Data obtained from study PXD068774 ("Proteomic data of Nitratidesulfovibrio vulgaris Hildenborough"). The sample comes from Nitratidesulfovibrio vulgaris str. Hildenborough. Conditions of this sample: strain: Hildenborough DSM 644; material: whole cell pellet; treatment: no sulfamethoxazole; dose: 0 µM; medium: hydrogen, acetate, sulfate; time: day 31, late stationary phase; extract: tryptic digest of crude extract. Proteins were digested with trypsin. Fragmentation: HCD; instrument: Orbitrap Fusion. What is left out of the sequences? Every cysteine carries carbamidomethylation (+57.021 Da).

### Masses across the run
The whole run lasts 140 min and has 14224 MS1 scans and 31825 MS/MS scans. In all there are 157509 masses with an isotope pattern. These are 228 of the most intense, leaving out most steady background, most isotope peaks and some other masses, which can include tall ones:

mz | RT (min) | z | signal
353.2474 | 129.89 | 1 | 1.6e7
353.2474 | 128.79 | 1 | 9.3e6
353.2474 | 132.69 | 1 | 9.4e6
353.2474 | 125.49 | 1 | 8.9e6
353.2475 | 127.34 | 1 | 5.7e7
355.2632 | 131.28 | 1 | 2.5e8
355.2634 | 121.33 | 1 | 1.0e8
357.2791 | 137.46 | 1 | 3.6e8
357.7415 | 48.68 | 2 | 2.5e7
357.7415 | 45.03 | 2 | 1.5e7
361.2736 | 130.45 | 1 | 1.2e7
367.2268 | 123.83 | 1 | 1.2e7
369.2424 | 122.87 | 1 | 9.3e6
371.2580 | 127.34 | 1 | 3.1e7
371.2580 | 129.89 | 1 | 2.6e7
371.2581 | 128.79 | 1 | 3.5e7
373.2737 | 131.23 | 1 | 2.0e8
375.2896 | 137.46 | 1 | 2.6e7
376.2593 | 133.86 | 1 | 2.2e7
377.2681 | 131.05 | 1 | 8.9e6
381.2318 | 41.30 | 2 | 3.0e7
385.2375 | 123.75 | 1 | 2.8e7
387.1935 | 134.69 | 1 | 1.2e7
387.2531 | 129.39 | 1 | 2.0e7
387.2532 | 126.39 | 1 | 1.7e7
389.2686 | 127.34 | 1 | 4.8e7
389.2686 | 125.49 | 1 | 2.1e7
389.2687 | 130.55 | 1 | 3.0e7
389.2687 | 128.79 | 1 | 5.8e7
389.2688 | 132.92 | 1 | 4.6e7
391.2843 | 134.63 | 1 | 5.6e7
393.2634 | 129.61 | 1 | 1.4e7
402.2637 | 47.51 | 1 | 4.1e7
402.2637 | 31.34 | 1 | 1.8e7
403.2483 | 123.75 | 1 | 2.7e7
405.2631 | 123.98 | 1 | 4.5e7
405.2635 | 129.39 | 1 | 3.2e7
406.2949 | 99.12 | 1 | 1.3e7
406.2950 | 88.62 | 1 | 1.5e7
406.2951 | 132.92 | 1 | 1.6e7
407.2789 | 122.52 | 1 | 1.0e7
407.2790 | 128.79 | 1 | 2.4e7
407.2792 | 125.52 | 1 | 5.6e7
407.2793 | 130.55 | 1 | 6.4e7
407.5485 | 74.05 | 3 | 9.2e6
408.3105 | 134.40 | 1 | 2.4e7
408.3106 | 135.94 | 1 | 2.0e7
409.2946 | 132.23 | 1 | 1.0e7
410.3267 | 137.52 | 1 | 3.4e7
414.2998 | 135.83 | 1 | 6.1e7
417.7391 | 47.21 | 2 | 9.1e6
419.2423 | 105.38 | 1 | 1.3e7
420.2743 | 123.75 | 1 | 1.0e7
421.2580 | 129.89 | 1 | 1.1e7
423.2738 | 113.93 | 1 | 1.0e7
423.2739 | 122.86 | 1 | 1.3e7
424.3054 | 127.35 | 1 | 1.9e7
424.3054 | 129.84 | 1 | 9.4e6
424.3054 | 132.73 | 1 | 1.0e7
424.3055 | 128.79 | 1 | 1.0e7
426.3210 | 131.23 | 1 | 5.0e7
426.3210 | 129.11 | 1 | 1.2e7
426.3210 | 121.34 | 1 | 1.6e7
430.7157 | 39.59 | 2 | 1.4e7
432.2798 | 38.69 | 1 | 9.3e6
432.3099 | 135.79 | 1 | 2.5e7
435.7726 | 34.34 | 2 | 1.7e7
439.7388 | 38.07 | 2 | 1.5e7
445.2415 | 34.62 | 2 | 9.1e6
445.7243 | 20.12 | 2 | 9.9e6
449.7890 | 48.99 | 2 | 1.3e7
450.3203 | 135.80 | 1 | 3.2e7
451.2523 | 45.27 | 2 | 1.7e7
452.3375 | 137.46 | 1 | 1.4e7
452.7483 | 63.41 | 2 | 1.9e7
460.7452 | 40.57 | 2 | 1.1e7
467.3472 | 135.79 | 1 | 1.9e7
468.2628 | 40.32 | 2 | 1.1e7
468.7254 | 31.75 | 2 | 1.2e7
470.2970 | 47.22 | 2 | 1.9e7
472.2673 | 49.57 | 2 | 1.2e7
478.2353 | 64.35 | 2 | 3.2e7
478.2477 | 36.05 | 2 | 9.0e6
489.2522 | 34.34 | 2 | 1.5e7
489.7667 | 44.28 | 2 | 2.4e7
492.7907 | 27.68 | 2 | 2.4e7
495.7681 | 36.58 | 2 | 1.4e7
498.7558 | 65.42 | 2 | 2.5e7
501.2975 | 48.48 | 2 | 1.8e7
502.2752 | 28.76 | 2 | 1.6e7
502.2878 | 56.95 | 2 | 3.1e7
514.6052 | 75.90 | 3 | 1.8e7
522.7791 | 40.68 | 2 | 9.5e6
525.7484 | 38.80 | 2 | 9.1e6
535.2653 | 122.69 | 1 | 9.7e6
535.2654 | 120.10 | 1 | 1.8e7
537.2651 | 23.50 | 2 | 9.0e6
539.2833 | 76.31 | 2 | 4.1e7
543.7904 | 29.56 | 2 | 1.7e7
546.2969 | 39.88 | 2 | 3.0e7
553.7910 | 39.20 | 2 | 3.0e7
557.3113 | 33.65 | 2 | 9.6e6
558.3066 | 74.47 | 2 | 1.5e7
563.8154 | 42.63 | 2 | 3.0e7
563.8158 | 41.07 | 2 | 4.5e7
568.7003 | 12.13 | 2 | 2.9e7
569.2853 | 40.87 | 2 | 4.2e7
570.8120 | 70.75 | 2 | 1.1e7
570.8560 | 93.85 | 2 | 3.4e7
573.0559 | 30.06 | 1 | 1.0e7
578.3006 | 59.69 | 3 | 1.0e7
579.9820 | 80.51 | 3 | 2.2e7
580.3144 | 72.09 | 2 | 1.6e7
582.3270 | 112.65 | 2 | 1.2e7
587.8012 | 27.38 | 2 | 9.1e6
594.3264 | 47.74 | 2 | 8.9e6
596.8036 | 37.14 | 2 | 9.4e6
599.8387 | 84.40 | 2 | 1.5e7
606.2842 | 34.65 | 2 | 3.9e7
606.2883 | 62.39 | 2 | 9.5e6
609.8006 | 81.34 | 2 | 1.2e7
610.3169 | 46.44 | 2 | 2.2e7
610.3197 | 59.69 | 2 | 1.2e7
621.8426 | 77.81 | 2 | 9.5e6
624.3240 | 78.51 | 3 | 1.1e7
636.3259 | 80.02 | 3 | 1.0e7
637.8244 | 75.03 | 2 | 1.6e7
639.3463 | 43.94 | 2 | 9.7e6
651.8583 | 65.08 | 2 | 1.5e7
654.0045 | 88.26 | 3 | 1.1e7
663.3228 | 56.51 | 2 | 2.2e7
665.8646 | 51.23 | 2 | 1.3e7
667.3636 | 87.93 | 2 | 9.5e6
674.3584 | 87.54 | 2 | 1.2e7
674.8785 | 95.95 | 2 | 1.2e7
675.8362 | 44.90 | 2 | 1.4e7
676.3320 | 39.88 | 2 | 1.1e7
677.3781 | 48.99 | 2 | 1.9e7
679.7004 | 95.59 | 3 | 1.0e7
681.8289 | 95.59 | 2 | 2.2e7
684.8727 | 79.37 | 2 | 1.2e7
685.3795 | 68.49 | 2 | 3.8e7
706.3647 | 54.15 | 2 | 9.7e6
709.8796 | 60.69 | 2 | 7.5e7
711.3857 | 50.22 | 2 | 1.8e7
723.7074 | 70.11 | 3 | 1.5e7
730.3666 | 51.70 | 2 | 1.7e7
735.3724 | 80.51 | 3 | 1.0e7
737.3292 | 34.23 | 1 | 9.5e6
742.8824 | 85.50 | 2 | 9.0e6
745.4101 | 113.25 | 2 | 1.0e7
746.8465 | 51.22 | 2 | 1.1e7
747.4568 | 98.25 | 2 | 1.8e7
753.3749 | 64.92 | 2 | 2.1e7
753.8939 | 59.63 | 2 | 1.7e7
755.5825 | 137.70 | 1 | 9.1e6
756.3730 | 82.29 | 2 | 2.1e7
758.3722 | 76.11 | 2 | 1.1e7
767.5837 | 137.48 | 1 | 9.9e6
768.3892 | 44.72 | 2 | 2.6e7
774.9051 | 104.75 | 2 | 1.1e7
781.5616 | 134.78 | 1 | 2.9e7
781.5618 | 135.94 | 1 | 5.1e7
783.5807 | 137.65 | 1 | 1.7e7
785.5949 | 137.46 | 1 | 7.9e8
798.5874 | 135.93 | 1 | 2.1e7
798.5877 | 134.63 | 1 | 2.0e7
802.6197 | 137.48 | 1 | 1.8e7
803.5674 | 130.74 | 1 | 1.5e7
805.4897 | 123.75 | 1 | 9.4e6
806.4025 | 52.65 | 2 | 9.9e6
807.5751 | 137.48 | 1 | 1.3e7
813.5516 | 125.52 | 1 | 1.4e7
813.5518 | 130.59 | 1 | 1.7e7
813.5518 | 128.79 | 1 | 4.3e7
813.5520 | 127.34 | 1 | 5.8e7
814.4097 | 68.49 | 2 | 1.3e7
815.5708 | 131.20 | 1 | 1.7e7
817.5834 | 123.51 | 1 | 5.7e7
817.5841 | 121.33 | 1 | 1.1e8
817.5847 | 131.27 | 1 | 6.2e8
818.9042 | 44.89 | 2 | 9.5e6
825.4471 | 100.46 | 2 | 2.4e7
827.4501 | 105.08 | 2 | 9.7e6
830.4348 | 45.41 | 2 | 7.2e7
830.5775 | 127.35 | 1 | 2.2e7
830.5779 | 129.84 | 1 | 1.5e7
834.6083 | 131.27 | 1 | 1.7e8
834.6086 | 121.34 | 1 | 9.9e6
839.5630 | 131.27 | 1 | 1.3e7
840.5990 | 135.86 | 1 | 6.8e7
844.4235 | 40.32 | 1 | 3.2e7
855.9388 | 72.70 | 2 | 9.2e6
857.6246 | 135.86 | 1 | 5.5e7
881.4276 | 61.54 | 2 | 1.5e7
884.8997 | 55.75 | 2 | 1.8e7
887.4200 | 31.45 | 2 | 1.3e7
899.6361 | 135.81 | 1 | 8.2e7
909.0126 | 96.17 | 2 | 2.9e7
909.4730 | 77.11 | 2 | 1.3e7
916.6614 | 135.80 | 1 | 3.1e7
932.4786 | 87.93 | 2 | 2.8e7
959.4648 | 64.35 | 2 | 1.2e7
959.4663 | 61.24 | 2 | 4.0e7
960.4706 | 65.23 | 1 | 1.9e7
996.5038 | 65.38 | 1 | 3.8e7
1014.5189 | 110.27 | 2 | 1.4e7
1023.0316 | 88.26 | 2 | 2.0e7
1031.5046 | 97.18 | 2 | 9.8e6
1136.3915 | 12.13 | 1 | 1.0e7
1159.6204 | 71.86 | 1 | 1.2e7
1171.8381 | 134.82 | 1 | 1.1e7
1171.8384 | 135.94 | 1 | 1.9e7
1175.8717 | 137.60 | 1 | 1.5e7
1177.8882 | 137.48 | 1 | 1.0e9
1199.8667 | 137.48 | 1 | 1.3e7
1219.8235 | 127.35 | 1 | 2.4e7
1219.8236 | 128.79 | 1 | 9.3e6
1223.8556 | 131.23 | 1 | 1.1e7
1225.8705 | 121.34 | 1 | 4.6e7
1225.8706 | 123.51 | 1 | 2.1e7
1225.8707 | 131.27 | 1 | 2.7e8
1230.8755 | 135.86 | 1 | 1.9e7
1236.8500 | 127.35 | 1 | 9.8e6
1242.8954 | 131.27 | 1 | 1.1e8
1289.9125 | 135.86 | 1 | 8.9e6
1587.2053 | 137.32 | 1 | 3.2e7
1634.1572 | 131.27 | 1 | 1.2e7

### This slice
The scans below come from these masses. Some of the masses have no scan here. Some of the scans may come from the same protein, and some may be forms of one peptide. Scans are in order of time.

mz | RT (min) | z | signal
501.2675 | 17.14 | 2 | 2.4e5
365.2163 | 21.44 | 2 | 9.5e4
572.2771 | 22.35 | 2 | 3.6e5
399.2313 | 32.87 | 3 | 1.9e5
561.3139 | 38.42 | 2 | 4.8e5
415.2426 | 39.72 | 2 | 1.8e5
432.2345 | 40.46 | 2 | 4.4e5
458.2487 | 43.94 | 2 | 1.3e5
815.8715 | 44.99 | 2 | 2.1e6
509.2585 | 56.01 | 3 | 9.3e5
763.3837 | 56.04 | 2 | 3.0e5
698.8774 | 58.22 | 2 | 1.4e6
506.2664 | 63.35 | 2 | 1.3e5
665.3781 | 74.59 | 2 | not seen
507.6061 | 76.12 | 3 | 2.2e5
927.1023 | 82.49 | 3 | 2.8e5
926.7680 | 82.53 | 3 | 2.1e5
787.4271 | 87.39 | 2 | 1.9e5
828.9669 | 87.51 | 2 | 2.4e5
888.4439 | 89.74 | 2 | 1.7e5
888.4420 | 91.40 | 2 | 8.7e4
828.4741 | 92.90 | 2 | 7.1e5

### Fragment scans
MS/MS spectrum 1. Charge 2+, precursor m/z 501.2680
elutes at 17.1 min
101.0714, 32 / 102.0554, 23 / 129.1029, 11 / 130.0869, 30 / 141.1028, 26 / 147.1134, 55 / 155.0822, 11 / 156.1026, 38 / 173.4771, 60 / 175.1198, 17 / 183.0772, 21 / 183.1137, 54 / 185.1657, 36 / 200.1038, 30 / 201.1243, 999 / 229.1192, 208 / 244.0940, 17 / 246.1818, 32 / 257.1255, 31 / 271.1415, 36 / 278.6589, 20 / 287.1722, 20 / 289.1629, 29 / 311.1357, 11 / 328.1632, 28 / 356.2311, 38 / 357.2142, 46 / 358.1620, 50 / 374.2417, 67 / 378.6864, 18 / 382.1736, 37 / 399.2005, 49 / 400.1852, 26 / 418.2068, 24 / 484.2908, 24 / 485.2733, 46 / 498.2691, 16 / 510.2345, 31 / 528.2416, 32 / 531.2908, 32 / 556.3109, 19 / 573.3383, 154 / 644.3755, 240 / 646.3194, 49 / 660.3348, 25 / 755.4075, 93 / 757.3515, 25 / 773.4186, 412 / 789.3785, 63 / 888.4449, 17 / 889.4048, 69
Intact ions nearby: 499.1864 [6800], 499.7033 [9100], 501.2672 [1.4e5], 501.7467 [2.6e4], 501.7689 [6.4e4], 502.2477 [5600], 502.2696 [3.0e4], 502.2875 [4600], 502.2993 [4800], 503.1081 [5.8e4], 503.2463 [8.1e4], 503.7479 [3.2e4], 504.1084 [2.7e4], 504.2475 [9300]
Candidate: DIEAAQQVK
Confidence: 0.99
Lower-ranked matches: n/a
From: 3-isopropylmalate dehydratase large subunit (leuC, Q726X4)
Peak assignments: 201.12 -> a2, 773.42 -> y7, 644.38 -> y6, 229.12 -> b2, 573.34 -> y5, 755.41 -> y7-H2O, 374.24 -> y3, 147.11 -> y1, 358.16 -> b3, 399.20 -> internal-AAQQ, 357.21 -> y3-NH3, 485.27 -> y4-NH3, 356.23 -> y3-H2O, 271.14 -> internal-AAQ, 246.18 -> y2, 101.07 -> Q immonium, 257.13 -> internal-QQ, 130.09 -> y1-NH3, 200.10 -> internal-AQ, 328.16 -> internal-AQQ, 400.19 -> internal-EAAQ, 484.29 -> y4-H2O, 102.06 -> E immonium, 278.66 -> y5-NH3^2, 287.17 -> y5^2, 556.31 -> y5-NH3, 129.10 -> y1-H2O

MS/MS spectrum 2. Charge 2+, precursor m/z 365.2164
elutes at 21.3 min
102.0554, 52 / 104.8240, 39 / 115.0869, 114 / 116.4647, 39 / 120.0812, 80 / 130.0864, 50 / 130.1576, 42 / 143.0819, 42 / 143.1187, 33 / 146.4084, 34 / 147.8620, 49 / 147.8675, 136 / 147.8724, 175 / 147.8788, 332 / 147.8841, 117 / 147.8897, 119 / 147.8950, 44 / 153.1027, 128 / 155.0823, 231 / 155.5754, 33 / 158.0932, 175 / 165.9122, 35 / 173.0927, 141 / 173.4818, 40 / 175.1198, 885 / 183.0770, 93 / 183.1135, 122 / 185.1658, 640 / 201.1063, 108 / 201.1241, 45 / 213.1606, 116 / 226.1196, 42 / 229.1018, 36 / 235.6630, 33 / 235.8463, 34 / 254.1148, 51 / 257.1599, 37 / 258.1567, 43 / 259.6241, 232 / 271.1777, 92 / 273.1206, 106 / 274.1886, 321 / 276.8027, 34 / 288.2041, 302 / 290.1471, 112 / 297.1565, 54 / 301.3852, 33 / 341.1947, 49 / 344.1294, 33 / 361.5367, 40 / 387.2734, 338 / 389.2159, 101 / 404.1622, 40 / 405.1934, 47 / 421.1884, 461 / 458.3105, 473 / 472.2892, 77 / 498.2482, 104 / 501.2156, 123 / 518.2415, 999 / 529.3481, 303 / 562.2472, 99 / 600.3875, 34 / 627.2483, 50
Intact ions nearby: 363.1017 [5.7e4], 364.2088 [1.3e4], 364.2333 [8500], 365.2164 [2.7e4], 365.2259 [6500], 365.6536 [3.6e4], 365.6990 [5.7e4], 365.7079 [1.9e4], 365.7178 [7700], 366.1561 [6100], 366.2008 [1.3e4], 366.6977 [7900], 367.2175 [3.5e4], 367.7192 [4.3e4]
Candidate: EAAAVLR
Confidence: 0.99
Lower-ranked matches: n/a
From: 3-isopropylmalate dehydratase large subunit (leuC, Q726X4)
Peak assignments: 175.12 -> y1, 458.31 -> y4, 387.27 -> y3, 529.35 -> y5, 288.20 -> y2, 158.09 -> y1-NH3, 173.09 -> a2, 183.08 -> b2-H2O, 271.18 -> y2-NH3, 102.06 -> a1, 254.11 -> b3-H2O, 600.39 -> y6

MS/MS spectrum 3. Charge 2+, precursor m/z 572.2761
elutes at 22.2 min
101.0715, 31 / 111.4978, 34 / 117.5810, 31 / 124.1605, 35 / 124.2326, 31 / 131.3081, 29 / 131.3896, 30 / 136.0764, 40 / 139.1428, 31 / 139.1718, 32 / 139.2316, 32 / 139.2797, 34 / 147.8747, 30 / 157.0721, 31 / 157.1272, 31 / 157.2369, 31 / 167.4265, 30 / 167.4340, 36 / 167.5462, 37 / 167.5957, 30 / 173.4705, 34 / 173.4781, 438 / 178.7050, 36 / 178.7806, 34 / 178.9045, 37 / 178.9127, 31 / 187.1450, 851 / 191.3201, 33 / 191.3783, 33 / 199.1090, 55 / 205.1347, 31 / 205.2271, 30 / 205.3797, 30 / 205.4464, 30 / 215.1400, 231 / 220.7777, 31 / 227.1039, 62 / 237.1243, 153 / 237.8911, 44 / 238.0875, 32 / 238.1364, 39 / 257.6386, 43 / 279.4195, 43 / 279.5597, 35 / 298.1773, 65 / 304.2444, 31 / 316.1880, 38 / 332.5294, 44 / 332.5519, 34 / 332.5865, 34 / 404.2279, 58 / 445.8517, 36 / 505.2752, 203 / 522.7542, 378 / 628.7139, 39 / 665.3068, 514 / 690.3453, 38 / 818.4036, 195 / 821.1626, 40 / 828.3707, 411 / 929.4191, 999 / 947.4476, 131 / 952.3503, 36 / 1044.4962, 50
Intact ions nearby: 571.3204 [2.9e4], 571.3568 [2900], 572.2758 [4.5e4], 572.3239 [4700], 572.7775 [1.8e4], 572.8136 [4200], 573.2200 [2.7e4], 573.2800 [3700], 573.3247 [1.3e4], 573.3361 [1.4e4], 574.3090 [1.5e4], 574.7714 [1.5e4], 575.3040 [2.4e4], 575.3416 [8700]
Candidate: TLTYCTTAGR
Confidence: 0.99
Lower-ranked matches: n/a
From: 3-isopropylmalate dehydratase large subunit (leuC, Q726X4)
Peak assignments: 929.42 -> y8, 187.15 -> a2, 665.31 -> y6, 828.37 -> y7, 215.14 -> b2, 505.28 -> y5, 298.18 -> b3-H2O, 404.23 -> y4, 136.08 -> Y immonium, 316.19 -> b3

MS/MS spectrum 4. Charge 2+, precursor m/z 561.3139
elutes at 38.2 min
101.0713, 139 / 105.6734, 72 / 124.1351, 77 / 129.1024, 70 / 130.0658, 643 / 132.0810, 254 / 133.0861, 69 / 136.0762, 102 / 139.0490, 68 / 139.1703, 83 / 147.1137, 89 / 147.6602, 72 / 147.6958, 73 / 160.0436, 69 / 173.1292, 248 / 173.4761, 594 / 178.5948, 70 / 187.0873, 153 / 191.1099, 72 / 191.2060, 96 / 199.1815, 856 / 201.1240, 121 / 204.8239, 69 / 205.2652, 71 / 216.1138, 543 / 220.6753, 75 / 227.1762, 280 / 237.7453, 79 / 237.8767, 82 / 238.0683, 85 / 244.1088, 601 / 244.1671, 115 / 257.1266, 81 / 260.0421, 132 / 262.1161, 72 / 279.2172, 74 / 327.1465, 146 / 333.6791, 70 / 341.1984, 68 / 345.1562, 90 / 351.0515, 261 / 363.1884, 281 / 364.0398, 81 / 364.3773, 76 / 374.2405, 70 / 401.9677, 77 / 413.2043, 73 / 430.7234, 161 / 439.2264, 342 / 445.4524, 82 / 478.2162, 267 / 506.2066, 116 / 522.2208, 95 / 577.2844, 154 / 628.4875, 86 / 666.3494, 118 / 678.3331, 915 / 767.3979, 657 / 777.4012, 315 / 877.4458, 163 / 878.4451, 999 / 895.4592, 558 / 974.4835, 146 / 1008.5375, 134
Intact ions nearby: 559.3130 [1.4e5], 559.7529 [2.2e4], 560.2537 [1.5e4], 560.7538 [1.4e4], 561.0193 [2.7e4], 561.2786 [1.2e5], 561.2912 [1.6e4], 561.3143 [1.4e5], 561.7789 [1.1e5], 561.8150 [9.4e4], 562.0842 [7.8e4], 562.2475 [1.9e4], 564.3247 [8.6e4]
Candidate: LLQTYEQVK
Confidence: 0.99
Lower-ranked matches: n/a
From: ParA family protein (DVU_3358, Q725R6)
Peak assignments: 199.18 -> a2, 767.40 -> y6, 895.46 -> y7, 439.23 -> y7-H2O^2, 227.18 -> b2, 877.45 -> y7-H2O, 101.07 -> Q immonium, 1008.54 -> y8, 666.35 -> y5, 136.08 -> Y immonium, 522.22 -> internal-QTYE, 147.11 -> y1, 333.68 -> y5^2, 374.24 -> y3, 129.10 -> y1-H2O
Probably mixed in: GWTVTVDTDK/2 at m/z 561.28, with 244.11 -> b2, 345.16 -> b3, 363.19 -> y3, 478.22 -> y4, 577.28 -> y5, 678.33 -> y6, 777.40 -> y7

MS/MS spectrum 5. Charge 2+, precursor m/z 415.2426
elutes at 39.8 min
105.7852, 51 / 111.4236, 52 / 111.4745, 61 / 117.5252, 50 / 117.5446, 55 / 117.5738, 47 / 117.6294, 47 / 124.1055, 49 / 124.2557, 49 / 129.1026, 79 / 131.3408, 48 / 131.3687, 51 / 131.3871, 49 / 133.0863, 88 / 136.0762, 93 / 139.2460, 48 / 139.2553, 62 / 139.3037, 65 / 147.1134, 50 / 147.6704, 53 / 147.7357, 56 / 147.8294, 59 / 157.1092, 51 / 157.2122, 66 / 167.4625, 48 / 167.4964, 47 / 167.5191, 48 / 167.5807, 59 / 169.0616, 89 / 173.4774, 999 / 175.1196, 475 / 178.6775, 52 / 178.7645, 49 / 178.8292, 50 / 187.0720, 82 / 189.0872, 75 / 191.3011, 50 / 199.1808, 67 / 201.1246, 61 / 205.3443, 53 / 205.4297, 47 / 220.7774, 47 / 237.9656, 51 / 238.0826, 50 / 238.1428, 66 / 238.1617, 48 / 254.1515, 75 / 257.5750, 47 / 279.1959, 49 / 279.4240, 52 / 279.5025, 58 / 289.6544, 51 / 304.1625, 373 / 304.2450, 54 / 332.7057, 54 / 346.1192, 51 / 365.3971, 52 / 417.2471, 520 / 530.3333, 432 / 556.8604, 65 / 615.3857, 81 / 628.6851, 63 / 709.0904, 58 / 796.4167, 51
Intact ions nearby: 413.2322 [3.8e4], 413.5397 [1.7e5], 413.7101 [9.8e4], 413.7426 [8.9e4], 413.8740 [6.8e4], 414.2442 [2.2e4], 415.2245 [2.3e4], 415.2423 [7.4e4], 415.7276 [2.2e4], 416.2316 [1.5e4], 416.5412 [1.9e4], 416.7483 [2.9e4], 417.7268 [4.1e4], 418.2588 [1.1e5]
Candidate: EGILLER
Confidence: 0.80
Lower-ranked matches: n/a
From: pyridoxal kinase (DVU_0769, Q72E10), if the peptide is right
Peak assignments: 417.25 -> y3, 175.12 -> y1, 530.33 -> y4, 304.16 -> y2, 169.06 -> b2-H2O, 187.07 -> b2, 157.11 -> y1-H2O

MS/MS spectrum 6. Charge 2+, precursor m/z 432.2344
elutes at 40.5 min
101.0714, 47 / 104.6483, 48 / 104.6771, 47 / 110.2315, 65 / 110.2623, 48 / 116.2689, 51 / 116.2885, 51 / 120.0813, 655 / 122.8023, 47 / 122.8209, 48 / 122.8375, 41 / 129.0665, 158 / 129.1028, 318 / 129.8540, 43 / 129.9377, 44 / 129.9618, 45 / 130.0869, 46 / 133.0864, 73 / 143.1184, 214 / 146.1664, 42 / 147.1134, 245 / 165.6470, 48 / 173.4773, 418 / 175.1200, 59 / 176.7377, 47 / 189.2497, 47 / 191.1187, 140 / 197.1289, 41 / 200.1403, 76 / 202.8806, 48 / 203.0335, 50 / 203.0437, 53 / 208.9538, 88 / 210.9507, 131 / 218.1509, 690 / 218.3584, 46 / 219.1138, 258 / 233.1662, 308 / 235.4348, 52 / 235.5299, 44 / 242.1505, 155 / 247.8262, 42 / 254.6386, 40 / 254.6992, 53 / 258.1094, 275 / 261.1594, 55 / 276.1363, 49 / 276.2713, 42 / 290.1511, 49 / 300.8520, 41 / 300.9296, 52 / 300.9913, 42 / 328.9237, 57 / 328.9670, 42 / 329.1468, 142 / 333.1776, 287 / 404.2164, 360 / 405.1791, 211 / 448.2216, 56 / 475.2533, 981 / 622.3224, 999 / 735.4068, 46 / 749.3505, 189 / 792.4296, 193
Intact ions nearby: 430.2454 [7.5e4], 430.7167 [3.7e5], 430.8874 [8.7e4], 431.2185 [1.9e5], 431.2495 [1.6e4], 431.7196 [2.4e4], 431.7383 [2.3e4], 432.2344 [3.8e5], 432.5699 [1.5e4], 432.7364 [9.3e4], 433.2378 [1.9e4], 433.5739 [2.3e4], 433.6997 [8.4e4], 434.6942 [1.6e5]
Candidate: AGLFAADAK
Confidence: 0.99
Lower-ranked matches: n/a
From: 3-isopropylmalate dehydratase large subunit (leuC, Q726X4)
Peak assignments: 622.32 -> y6, 475.25 -> y5, 218.15 -> y2, 120.08 -> F immonium, 404.22 -> y4, 129.10 -> y1-H2O, 233.17 -> internal-LF-CO, 333.18 -> y3, 258.11 -> internal-AAD, 219.11 -> internal-FA, 147.11 -> y1, 405.18 -> internal-FAAD, 792.43 -> y8, 129.07 -> b2, 242.15 -> b3, 329.15 -> internal-AADA, 191.12 -> internal-FA-CO, 200.14 -> y2-H2O, 261.16 -> internal-LF, 290.15 -> internal-FAA, 101.07 -> a2, 130.09 -> y1-NH3, 735.41 -> y7

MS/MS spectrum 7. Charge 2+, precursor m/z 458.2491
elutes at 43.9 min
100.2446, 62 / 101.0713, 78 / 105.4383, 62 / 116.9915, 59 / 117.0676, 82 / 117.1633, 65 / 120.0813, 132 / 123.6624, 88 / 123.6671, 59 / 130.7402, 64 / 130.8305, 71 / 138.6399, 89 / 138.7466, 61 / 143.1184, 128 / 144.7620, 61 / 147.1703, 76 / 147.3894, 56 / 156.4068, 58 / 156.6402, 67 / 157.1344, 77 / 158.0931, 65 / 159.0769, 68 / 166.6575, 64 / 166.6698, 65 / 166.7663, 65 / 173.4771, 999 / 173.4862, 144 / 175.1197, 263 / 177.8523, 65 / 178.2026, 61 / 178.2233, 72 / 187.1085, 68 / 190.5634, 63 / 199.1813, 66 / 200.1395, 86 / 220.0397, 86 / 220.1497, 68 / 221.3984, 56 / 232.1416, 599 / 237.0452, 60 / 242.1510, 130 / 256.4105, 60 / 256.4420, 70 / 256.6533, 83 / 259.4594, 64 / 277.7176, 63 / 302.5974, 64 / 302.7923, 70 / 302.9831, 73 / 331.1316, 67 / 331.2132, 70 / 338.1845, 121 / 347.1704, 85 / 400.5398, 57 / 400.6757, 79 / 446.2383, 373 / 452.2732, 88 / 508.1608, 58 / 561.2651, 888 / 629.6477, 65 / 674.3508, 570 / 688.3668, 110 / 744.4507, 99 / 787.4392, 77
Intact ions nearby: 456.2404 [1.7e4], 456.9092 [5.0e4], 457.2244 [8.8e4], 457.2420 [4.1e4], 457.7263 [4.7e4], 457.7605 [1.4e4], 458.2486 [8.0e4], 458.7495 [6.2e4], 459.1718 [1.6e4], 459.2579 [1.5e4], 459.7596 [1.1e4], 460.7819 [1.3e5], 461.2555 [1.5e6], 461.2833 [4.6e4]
Candidate: AGLLDVDGR
Confidence: 0.99
Lower-ranked matches: n/a
From: Iron-sulfur cluster-binding protein, putative (DVU_0908, Q72DM1)
Peak assignments: 561.27 -> y5, 232.14 -> y2, 674.35 -> y6, 446.24 -> y4, 175.12 -> y1, 242.15 -> b3, 347.17 -> y3, 101.07 -> a2, 787.44 -> y7, 158.09 -> y1-NH3

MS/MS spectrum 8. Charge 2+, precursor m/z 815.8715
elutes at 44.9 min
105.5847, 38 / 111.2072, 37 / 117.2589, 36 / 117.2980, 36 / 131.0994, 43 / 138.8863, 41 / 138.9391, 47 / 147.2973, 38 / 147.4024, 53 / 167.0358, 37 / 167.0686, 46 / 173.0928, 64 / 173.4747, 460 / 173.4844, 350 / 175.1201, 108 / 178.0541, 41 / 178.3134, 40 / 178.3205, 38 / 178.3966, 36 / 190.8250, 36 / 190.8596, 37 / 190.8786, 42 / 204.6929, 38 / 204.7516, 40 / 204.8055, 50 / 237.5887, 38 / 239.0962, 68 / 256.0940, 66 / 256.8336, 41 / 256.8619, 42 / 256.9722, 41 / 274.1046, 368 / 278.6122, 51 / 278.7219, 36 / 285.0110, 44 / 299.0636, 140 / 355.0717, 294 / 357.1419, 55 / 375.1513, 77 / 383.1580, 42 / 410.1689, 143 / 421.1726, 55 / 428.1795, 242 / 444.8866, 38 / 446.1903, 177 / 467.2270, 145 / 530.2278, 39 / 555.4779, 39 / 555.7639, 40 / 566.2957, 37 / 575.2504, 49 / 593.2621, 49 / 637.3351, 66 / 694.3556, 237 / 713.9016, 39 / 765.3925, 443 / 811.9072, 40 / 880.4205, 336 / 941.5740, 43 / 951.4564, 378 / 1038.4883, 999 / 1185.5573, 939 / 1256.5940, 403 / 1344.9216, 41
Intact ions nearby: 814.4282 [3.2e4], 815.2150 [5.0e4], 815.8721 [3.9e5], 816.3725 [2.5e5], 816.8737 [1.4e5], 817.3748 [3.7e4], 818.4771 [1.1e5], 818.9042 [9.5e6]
Candidate: TGDTAFSADAGAVYER
Confidence: 0.99
Lower-ranked matches: n/a
From: 3-isopropylmalate dehydratase large subunit (leuC, Q726X4)
Peak assignments: 1038.49 -> y10, 1185.56 -> y11, 765.39 -> y7, 1256.59 -> y12, 951.46 -> y9, 274.10 -> b3, 880.42 -> y8, 428.18 -> b5-H2O, 694.36 -> y6, 446.19 -> b5, 467.23 -> y3, 175.12 -> y1, 375.15 -> b4, 256.09 -> b3-H2O, 637.34 -> y5, 173.09 -> internal-TA, 421.17 -> internal-FSAD, 357.14 -> b4-H2O, 593.26 -> b6, 575.25 -> b6-H2O, 566.30 -> y4

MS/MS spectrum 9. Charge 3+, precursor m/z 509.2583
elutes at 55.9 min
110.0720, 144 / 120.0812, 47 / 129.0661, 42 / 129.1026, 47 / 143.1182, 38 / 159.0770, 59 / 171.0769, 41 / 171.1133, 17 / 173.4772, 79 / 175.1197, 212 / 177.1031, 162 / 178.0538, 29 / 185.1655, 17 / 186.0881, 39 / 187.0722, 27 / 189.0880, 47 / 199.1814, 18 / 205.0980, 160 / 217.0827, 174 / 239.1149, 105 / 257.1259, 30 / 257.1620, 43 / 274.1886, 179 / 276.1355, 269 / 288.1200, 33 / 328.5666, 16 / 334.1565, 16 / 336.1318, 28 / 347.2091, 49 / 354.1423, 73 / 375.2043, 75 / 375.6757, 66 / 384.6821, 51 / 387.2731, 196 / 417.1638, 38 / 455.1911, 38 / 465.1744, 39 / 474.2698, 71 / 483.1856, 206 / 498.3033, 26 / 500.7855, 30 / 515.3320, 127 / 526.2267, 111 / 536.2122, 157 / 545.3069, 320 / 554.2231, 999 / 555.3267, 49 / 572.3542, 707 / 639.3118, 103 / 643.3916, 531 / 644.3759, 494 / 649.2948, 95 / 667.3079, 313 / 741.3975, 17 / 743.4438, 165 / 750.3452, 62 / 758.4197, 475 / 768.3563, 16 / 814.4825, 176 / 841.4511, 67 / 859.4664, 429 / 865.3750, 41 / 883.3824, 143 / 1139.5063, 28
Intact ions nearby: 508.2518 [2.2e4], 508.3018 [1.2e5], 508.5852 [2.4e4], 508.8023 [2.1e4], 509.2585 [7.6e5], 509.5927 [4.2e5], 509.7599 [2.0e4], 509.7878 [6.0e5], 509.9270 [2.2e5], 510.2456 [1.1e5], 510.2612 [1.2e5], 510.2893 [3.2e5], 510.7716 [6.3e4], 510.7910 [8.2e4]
Candidate: HTDEAITDAGQIVR
Confidence: 0.99
Lower-ranked matches: n/a
From: 3-isopropylmalate dehydratase large subunit (leuC, Q726X4)
Peak assignments: 554.22 -> b5, 572.35 -> y5, 643.39 -> y6, 758.42 -> y7, 859.47 -> y8, 667.31 -> b6, 175.12 -> y1, 483.19 -> b4, 387.27 -> y3, 274.19 -> y2, 217.08 -> internal-TD, 536.21 -> b5-H2O, 110.07 -> H immonium, 883.38 -> b8, 515.33 -> y4, 526.23 -> a5, 239.11 -> b2, 639.31 -> a6, 649.29 -> b6-H2O, 354.14 -> b3, 841.45 -> y8-H2O, 375.68 -> b7-H2O^2, 750.35 -> b7-H2O, 159.08 -> internal-DA-CO, 384.68 -> b7^2, 555.33 -> y5-NH3, 189.09 -> internal-TD-CO, 257.16 -> y2-NH3, 129.07 -> internal-AG, 865.38 -> b8-H2O, 465.17 -> b4-H2O, 186.09 -> internal-GQ, 417.16 -> internal-TDEA, 455.19 -> a4, 288.12 -> internal-TDA, 257.13 -> internal-AGQ, 1139.51 -> b11, 336.13 -> b3-H2O, 187.07 -> internal-DA, 498.30 -> y4-NH3, 741.40 -> y7-NH3, 334.16 -> b6^2, 768.36 -> b7
Probably mixed in: GFAVVAAEVR/2 at m/z 509.79, with 205.10 -> b2, 276.14 -> b3, 375.20 -> b4, 474.27 -> b5, 545.31 -> b6, 644.38 -> y6, 743.44 -> y7, 814.48 -> y8

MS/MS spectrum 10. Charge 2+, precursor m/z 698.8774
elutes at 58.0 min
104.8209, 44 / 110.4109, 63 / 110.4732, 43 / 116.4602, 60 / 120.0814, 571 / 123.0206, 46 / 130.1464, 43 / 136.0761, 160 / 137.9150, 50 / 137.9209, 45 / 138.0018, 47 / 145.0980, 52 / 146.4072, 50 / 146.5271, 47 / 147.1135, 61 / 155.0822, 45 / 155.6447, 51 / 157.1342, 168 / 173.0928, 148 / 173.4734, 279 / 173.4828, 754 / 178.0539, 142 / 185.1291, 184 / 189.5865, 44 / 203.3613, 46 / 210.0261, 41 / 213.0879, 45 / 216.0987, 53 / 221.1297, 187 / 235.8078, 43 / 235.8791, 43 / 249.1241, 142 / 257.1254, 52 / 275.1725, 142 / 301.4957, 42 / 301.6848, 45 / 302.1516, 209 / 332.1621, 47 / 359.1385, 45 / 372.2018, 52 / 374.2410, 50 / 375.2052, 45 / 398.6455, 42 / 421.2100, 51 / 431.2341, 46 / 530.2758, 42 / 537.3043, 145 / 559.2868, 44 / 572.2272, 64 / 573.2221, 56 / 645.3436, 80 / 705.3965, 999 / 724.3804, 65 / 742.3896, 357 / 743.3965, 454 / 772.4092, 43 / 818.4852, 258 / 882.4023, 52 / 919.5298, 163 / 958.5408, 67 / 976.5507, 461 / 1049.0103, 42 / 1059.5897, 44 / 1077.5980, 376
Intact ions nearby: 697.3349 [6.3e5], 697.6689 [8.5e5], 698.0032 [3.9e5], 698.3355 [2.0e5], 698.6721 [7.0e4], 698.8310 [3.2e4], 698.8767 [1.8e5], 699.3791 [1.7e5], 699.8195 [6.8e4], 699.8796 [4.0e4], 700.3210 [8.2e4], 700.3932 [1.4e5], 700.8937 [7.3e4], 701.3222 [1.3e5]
Candidate: ATFTGTLPAYVGAK
Confidence: 0.99
Lower-ranked matches: n/a
From: 3-isopropylmalate dehydratase large subunit (leuC, Q726X4)
Peak assignments: 705.40 -> y7, 120.08 -> F immonium, 976.55 -> y10, 1077.60 -> y11, 818.49 -> y8, 302.15 -> b3-H2O, 221.13 -> internal-TF-CO, 919.53 -> y9, 136.08 -> Y immonium, 173.09 -> b2, 537.30 -> y5, 249.12 -> internal-TF, 275.17 -> y3, 958.54 -> y10-H2O, 147.11 -> y1, 145.10 -> a2, 421.21 -> b4, 374.24 -> y4, 332.16 -> internal-PAY, 431.23 -> internal-PAYV, 155.08 -> b2-H2O, 559.29 -> internal-PAYVGA, 1059.59 -> y11-H2O

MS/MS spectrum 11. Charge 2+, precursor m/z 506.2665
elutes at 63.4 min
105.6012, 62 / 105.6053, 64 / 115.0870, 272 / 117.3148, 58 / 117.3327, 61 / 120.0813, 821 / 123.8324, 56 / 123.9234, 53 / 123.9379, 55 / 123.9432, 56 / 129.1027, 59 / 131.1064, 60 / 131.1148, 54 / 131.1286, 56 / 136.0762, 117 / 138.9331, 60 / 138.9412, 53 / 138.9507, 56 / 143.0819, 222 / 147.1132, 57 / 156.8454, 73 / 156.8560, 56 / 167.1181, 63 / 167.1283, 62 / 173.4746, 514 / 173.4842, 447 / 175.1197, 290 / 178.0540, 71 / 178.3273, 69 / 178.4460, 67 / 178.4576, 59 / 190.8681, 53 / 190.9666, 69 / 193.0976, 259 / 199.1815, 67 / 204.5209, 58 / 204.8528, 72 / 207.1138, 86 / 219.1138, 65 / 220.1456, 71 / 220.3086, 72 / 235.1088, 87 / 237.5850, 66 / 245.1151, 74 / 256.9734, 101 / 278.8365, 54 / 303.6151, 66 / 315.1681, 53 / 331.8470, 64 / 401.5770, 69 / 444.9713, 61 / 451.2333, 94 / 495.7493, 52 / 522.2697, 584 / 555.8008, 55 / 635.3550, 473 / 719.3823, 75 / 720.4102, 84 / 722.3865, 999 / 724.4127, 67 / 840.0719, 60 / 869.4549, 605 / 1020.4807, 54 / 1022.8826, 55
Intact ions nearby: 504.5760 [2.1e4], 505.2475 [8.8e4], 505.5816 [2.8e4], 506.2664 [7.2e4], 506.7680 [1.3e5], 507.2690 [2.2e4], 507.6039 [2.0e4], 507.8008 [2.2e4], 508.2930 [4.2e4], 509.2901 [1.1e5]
Candidate: AAFSLAFER
Confidence: 0.99
Lower-ranked matches: n/a
From: Iron-sulfur cluster-binding protein, putative (DVU_0908, Q72DM1)
Peak assignments: 722.39 -> y6, 120.08 -> F immonium, 869.45 -> y7, 522.27 -> y4, 635.36 -> y5, 175.12 -> y1, 115.09 -> a2, 143.08 -> b2, 451.23 -> y3, 235.11 -> internal-FS, 207.11 -> internal-FS-CO, 219.11 -> internal-AF

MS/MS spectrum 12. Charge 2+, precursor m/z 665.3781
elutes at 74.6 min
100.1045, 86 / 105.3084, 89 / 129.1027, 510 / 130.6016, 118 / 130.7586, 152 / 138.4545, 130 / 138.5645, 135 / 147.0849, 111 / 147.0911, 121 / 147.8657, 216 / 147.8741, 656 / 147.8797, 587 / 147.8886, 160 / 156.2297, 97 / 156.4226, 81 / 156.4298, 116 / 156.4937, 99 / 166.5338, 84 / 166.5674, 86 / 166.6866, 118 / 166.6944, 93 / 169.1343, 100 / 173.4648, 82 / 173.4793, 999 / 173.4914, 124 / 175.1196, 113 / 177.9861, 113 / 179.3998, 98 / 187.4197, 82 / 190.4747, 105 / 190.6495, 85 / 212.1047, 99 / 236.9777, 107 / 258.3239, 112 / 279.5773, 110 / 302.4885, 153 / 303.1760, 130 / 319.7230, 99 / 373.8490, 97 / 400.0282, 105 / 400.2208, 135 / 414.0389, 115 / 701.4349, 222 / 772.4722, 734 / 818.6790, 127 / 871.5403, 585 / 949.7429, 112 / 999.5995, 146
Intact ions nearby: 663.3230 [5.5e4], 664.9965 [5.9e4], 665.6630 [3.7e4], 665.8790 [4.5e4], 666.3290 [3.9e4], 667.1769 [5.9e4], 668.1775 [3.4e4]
Candidate: GTATQVATALLAGR
Confidence: 0.90
Lower-ranked matches: n/a
From: Dihydropteroate synthase (folP, Q72CK4)
Peak assignments: 772.47 -> y8, 871.54 -> y9, 701.43 -> y7, 999.60 -> y10, 400.22 -> internal-ATQV, 303.18 -> y3, 175.12 -> y1, 212.10 -> b3-H2O

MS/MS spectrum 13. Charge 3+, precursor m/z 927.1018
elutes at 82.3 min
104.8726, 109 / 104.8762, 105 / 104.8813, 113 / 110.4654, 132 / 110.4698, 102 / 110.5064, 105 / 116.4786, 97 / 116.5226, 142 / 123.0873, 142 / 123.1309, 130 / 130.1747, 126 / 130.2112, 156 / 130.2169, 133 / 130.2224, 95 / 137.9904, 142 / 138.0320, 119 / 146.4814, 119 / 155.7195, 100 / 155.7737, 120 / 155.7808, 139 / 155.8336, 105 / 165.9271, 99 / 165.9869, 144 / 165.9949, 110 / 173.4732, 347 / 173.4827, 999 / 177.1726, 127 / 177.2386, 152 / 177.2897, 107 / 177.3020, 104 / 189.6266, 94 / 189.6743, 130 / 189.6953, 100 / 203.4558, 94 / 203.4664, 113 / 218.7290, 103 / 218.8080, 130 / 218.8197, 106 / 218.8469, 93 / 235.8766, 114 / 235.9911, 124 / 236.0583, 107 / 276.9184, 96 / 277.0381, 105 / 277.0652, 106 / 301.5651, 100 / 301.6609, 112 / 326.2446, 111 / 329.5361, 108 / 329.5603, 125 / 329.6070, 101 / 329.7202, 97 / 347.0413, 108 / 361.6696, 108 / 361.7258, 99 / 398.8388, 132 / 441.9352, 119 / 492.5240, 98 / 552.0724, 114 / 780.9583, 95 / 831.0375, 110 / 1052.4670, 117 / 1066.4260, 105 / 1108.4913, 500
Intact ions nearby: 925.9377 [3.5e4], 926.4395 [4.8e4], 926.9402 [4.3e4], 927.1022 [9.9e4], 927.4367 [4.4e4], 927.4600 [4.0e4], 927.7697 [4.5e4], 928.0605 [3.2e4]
Candidate: VLLVDCDPQANSTSGLGFDQEDIER as its M+1 isotope
Confidence: 0.60
Lower-ranked matches: n/a
From: ParA family protein (DVU_3358, Q725R6), if the peptide is right
Peak assignments: 1108.49 -> y9, 326.24 -> b3

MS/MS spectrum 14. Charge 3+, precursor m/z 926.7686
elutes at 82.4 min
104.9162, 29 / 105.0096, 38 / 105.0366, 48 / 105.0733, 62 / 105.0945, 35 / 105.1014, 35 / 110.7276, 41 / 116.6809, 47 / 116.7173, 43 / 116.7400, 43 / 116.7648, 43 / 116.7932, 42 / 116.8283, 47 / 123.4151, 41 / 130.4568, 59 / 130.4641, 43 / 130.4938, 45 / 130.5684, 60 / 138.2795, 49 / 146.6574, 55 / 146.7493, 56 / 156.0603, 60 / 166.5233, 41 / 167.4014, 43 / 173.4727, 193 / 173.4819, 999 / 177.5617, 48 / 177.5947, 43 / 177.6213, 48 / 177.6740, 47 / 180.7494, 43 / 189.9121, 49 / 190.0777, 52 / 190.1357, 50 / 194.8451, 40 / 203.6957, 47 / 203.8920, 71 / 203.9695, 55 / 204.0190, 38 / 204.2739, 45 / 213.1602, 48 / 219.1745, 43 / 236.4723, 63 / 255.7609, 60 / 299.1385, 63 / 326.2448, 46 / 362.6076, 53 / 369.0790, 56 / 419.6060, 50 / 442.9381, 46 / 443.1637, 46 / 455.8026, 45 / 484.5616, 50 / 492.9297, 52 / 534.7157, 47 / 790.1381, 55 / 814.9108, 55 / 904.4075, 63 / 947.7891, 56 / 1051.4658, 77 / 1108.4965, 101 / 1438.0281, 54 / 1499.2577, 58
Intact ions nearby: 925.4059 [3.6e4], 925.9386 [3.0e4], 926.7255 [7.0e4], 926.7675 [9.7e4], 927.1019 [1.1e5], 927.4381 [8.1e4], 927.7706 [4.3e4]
Candidate: VLLVDCDPQANSTSGLGFDQEDIER
Confidence: 0.60
Lower-ranked matches: n/a
From: ParA family protein (DVU_3358, Q725R6), if the peptide is right
Peak assignments: 1108.50 -> y9, 1051.47 -> y8, 904.41 -> y7, 213.16 -> b2, 326.24 -> b3

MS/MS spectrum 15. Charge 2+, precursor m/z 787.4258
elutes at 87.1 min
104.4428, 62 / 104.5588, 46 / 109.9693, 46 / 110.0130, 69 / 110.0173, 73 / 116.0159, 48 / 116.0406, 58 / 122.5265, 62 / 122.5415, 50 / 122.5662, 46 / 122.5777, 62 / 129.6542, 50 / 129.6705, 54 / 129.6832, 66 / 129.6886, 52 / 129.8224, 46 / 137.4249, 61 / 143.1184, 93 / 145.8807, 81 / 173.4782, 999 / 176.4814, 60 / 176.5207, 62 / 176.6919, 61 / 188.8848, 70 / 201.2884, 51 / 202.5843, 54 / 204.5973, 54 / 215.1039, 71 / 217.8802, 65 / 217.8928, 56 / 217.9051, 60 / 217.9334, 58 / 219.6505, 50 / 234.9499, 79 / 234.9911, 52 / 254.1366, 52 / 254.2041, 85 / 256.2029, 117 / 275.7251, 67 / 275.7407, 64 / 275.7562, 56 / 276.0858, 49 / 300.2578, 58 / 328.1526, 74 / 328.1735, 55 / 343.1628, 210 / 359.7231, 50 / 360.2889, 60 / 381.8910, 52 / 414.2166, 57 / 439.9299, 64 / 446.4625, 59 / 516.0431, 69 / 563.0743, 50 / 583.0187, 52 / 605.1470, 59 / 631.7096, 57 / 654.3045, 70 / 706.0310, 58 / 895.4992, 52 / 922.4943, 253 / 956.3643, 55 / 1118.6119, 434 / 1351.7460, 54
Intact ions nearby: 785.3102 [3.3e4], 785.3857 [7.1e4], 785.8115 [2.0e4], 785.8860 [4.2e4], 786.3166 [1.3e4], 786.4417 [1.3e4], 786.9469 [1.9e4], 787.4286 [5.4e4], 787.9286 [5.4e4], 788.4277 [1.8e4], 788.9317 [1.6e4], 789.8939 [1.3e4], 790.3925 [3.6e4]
Candidate: DVAGLPVPLSVDTYK
Confidence: 0.65
Lower-ranked matches: n/a
From: Dihydropteroate synthase (folP, Q72CK4), if the peptide is right
Peak assignments: 1118.61 -> y10, 922.49 -> y8, 343.16 -> b4, 215.10 -> b2

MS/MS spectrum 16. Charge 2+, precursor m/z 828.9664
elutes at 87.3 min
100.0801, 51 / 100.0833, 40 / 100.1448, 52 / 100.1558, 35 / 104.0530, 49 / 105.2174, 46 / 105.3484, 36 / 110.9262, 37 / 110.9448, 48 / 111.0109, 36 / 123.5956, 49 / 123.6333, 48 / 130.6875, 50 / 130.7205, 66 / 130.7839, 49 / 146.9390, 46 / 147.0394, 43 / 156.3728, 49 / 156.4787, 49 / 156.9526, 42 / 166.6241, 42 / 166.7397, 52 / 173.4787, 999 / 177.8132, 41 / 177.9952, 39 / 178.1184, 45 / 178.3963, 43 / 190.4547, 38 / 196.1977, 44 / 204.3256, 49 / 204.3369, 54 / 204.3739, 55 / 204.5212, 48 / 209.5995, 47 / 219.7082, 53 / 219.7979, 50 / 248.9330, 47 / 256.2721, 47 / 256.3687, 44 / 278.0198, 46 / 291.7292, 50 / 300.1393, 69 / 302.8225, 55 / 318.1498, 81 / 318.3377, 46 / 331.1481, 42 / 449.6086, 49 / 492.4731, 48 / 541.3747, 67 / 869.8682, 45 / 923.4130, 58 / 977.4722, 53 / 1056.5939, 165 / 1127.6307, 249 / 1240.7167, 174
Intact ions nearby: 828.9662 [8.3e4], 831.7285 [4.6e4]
Candidate: VSMVLAN(+0.98)DITAPLAIK
Confidence: 0.80
Lower-ranked matches: n/a
From: 3-isopropylmalate dehydratase large subunit (leuC, Q726X4), if the peptide is right
Peak assignments: 1127.63 -> y11, 1240.72 -> y12, 1056.59 -> y10, 318.15 -> b3, 300.14 -> b3-H2O, 541.37 -> y5, 104.05 -> M immonium

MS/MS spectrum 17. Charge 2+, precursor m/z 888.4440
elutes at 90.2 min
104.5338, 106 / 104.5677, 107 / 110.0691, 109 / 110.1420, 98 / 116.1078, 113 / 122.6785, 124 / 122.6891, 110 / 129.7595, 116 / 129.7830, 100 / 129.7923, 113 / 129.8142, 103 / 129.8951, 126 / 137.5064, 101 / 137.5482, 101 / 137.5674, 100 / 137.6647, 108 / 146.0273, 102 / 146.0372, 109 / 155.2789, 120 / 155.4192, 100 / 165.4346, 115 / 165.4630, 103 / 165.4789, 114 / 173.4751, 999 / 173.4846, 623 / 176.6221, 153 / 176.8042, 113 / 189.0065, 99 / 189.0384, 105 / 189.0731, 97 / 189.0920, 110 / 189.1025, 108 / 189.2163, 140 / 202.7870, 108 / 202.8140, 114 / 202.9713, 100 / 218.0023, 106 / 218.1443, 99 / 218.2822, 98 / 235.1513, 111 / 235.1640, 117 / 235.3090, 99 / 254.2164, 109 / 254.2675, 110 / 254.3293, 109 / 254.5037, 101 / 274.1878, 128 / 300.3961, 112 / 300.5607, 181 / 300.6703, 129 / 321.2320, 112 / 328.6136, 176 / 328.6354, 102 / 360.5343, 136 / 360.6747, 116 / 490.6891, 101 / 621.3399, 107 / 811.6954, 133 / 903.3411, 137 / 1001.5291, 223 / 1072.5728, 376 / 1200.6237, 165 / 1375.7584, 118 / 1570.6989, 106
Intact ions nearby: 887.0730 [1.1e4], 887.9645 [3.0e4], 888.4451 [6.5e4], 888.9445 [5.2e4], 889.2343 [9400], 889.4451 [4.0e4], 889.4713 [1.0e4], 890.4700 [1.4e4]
Candidate: ALEFDGAAIEALDVEGR
Confidence: 0.60
Lower-ranked matches: n/a
From: 3-isopropylmalate dehydratase large subunit (leuC, Q726X4), if the peptide is right
Peak assignments: 1072.57 -> y10, 1001.53 -> y9, 1200.62 -> y12

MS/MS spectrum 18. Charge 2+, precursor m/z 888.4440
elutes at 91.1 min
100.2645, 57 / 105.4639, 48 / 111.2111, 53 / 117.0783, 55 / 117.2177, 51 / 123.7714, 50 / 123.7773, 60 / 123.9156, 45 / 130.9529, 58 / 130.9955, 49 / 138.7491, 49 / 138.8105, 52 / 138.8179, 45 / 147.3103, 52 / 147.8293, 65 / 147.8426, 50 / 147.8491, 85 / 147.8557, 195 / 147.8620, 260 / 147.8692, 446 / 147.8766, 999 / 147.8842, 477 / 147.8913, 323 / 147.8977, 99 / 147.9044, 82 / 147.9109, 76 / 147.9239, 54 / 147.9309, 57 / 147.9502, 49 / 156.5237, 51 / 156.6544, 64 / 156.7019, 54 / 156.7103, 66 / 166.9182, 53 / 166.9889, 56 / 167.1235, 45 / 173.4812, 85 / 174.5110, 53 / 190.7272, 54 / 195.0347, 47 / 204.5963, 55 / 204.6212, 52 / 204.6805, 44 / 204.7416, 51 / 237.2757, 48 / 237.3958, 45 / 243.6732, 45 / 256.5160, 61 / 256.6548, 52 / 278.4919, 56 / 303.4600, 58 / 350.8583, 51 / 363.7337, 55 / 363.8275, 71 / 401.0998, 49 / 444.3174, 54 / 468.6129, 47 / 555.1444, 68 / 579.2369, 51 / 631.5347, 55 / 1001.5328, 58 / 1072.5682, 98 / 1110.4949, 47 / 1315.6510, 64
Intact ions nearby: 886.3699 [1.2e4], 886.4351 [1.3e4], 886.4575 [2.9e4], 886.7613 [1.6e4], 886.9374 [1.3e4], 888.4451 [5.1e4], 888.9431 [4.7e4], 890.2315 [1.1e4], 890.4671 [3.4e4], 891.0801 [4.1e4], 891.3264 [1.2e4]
Candidate: ALEFDGAAIEALDVEGR
Confidence: 0.60
Lower-ranked matches: n/a
From: 3-isopropylmalate dehydratase large subunit (leuC, Q726X4), if the peptide is right
Peak assignments: 1072.57 -> y10, 1315.65 -> y13, 1001.53 -> y9

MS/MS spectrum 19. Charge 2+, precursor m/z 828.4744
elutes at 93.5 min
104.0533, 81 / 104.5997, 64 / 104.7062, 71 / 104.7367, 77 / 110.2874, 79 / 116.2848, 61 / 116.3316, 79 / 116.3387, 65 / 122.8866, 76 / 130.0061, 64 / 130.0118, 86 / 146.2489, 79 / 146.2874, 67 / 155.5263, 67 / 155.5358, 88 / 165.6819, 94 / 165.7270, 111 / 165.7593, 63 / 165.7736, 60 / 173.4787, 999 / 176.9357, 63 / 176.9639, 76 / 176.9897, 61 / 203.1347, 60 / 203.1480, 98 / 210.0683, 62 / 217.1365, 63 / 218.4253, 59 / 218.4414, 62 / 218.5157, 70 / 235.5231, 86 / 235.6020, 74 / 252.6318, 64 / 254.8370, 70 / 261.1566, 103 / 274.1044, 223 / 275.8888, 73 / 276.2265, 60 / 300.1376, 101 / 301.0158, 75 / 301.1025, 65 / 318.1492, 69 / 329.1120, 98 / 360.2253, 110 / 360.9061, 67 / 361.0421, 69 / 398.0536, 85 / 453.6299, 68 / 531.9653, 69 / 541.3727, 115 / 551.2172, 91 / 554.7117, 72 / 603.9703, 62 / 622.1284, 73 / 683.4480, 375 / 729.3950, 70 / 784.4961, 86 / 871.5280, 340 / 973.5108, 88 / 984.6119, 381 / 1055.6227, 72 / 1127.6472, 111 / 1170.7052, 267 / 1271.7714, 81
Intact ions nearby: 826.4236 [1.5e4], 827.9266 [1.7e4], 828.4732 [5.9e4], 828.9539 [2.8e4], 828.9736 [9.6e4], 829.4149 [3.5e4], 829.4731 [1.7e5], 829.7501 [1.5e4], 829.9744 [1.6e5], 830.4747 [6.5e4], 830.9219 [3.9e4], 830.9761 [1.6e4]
Candidate: VSMVLANDITAPLAIK
Confidence: 0.60
Lower-ranked matches: n/a
From: 3-isopropylmalate dehydratase large subunit (leuC, Q726X4), if the peptide is right
Peak assignments: 541.37 -> y5, 300.14 -> b3-H2O, 104.05 -> M immonium, 1055.62 -> y10, 318.15 -> b3
Probably mixed in: SEGLTSVLSTPLIVGGK/2 at m/z 829.47, with 261.16 -> y3, 274.10 -> b3, 360.23 -> y4, 683.45 -> y7, 784.50 -> y8, 871.53 -> y9, 984.61 -> y10, 1170.71 -> y12

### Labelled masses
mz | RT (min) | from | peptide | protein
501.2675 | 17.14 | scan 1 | DIEAAQQVK | leuC
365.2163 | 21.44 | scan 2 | EAAAVLR | leuC
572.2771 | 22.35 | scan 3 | TLTYCTTAGR | leuC
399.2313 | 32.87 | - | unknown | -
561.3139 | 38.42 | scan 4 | LLQTYEQVK | ParA family protein (Q725R6)
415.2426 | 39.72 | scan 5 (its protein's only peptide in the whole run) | EGILLER (uncertain) | pyridoxal kinase (Q72E10), if the peptide is right (rests on one peptide)
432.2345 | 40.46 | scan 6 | AGLFAADAK | leuC
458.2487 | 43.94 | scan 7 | AGLLDVDGR | Iron-sulfur cluster-binding protein, putative (Q72DM1)
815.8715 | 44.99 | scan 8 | TGDTAFSADAGAVYER | leuC
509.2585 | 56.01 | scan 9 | HTDEAITDAGQIVR | leuC
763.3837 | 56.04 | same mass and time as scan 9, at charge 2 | HTDEAITDAGQIVR | leuC
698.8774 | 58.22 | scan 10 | ATFTGTLPAYVGAK | leuC
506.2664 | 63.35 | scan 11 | AAFSLAFER | Iron-sulfur cluster-binding protein, putative (Q72DM1)
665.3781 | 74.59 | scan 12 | GTATQVATALLAGR | folP
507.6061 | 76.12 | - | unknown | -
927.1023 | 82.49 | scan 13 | VLLVDCDPQANSTSGLGFDQEDIER as its M+1 isotope (uncertain) | ParA family protein (Q725R6), if the peptide is right
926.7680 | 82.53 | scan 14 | VLLVDCDPQANSTSGLGFDQEDIER (uncertain) | ParA family protein (Q725R6), if the peptide is right
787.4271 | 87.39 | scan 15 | DVAGLPVPLSVDTYK (uncertain) | folP, if the peptide is right
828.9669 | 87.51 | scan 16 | VSMVLAN(+0.98)DITAPLAIK (uncertain) | leuC, if the peptide is right
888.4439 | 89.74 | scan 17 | ALEFDGAAIEALDVEGR (uncertain) | leuC, if the peptide is right
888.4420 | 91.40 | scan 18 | ALEFDGAAIEALDVEGR (uncertain) | leuC, if the peptide is right
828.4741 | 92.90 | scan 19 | VSMVLANDITAPLAIK (uncertain) | leuC, if the peptide is right

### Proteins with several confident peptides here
- Scans 1, 2, 3, 6, 8, 9 and 10: 7 peptides of 3-isopropylmalate dehydratase large subunit (leuC, Q726X4). These scans cover residues 13-26, 72-80, 163-176, 225-259 and 310-316 of its 419 residues. Scans 16, 17, 18 and 19 may belong here too.
- Scans 7 and 11: 2 peptides of Iron-sulfur cluster-binding protein, putative (DVU_0908, Q72DM1). These scans cover residues 382-390 and 437-445 of its 543 residues.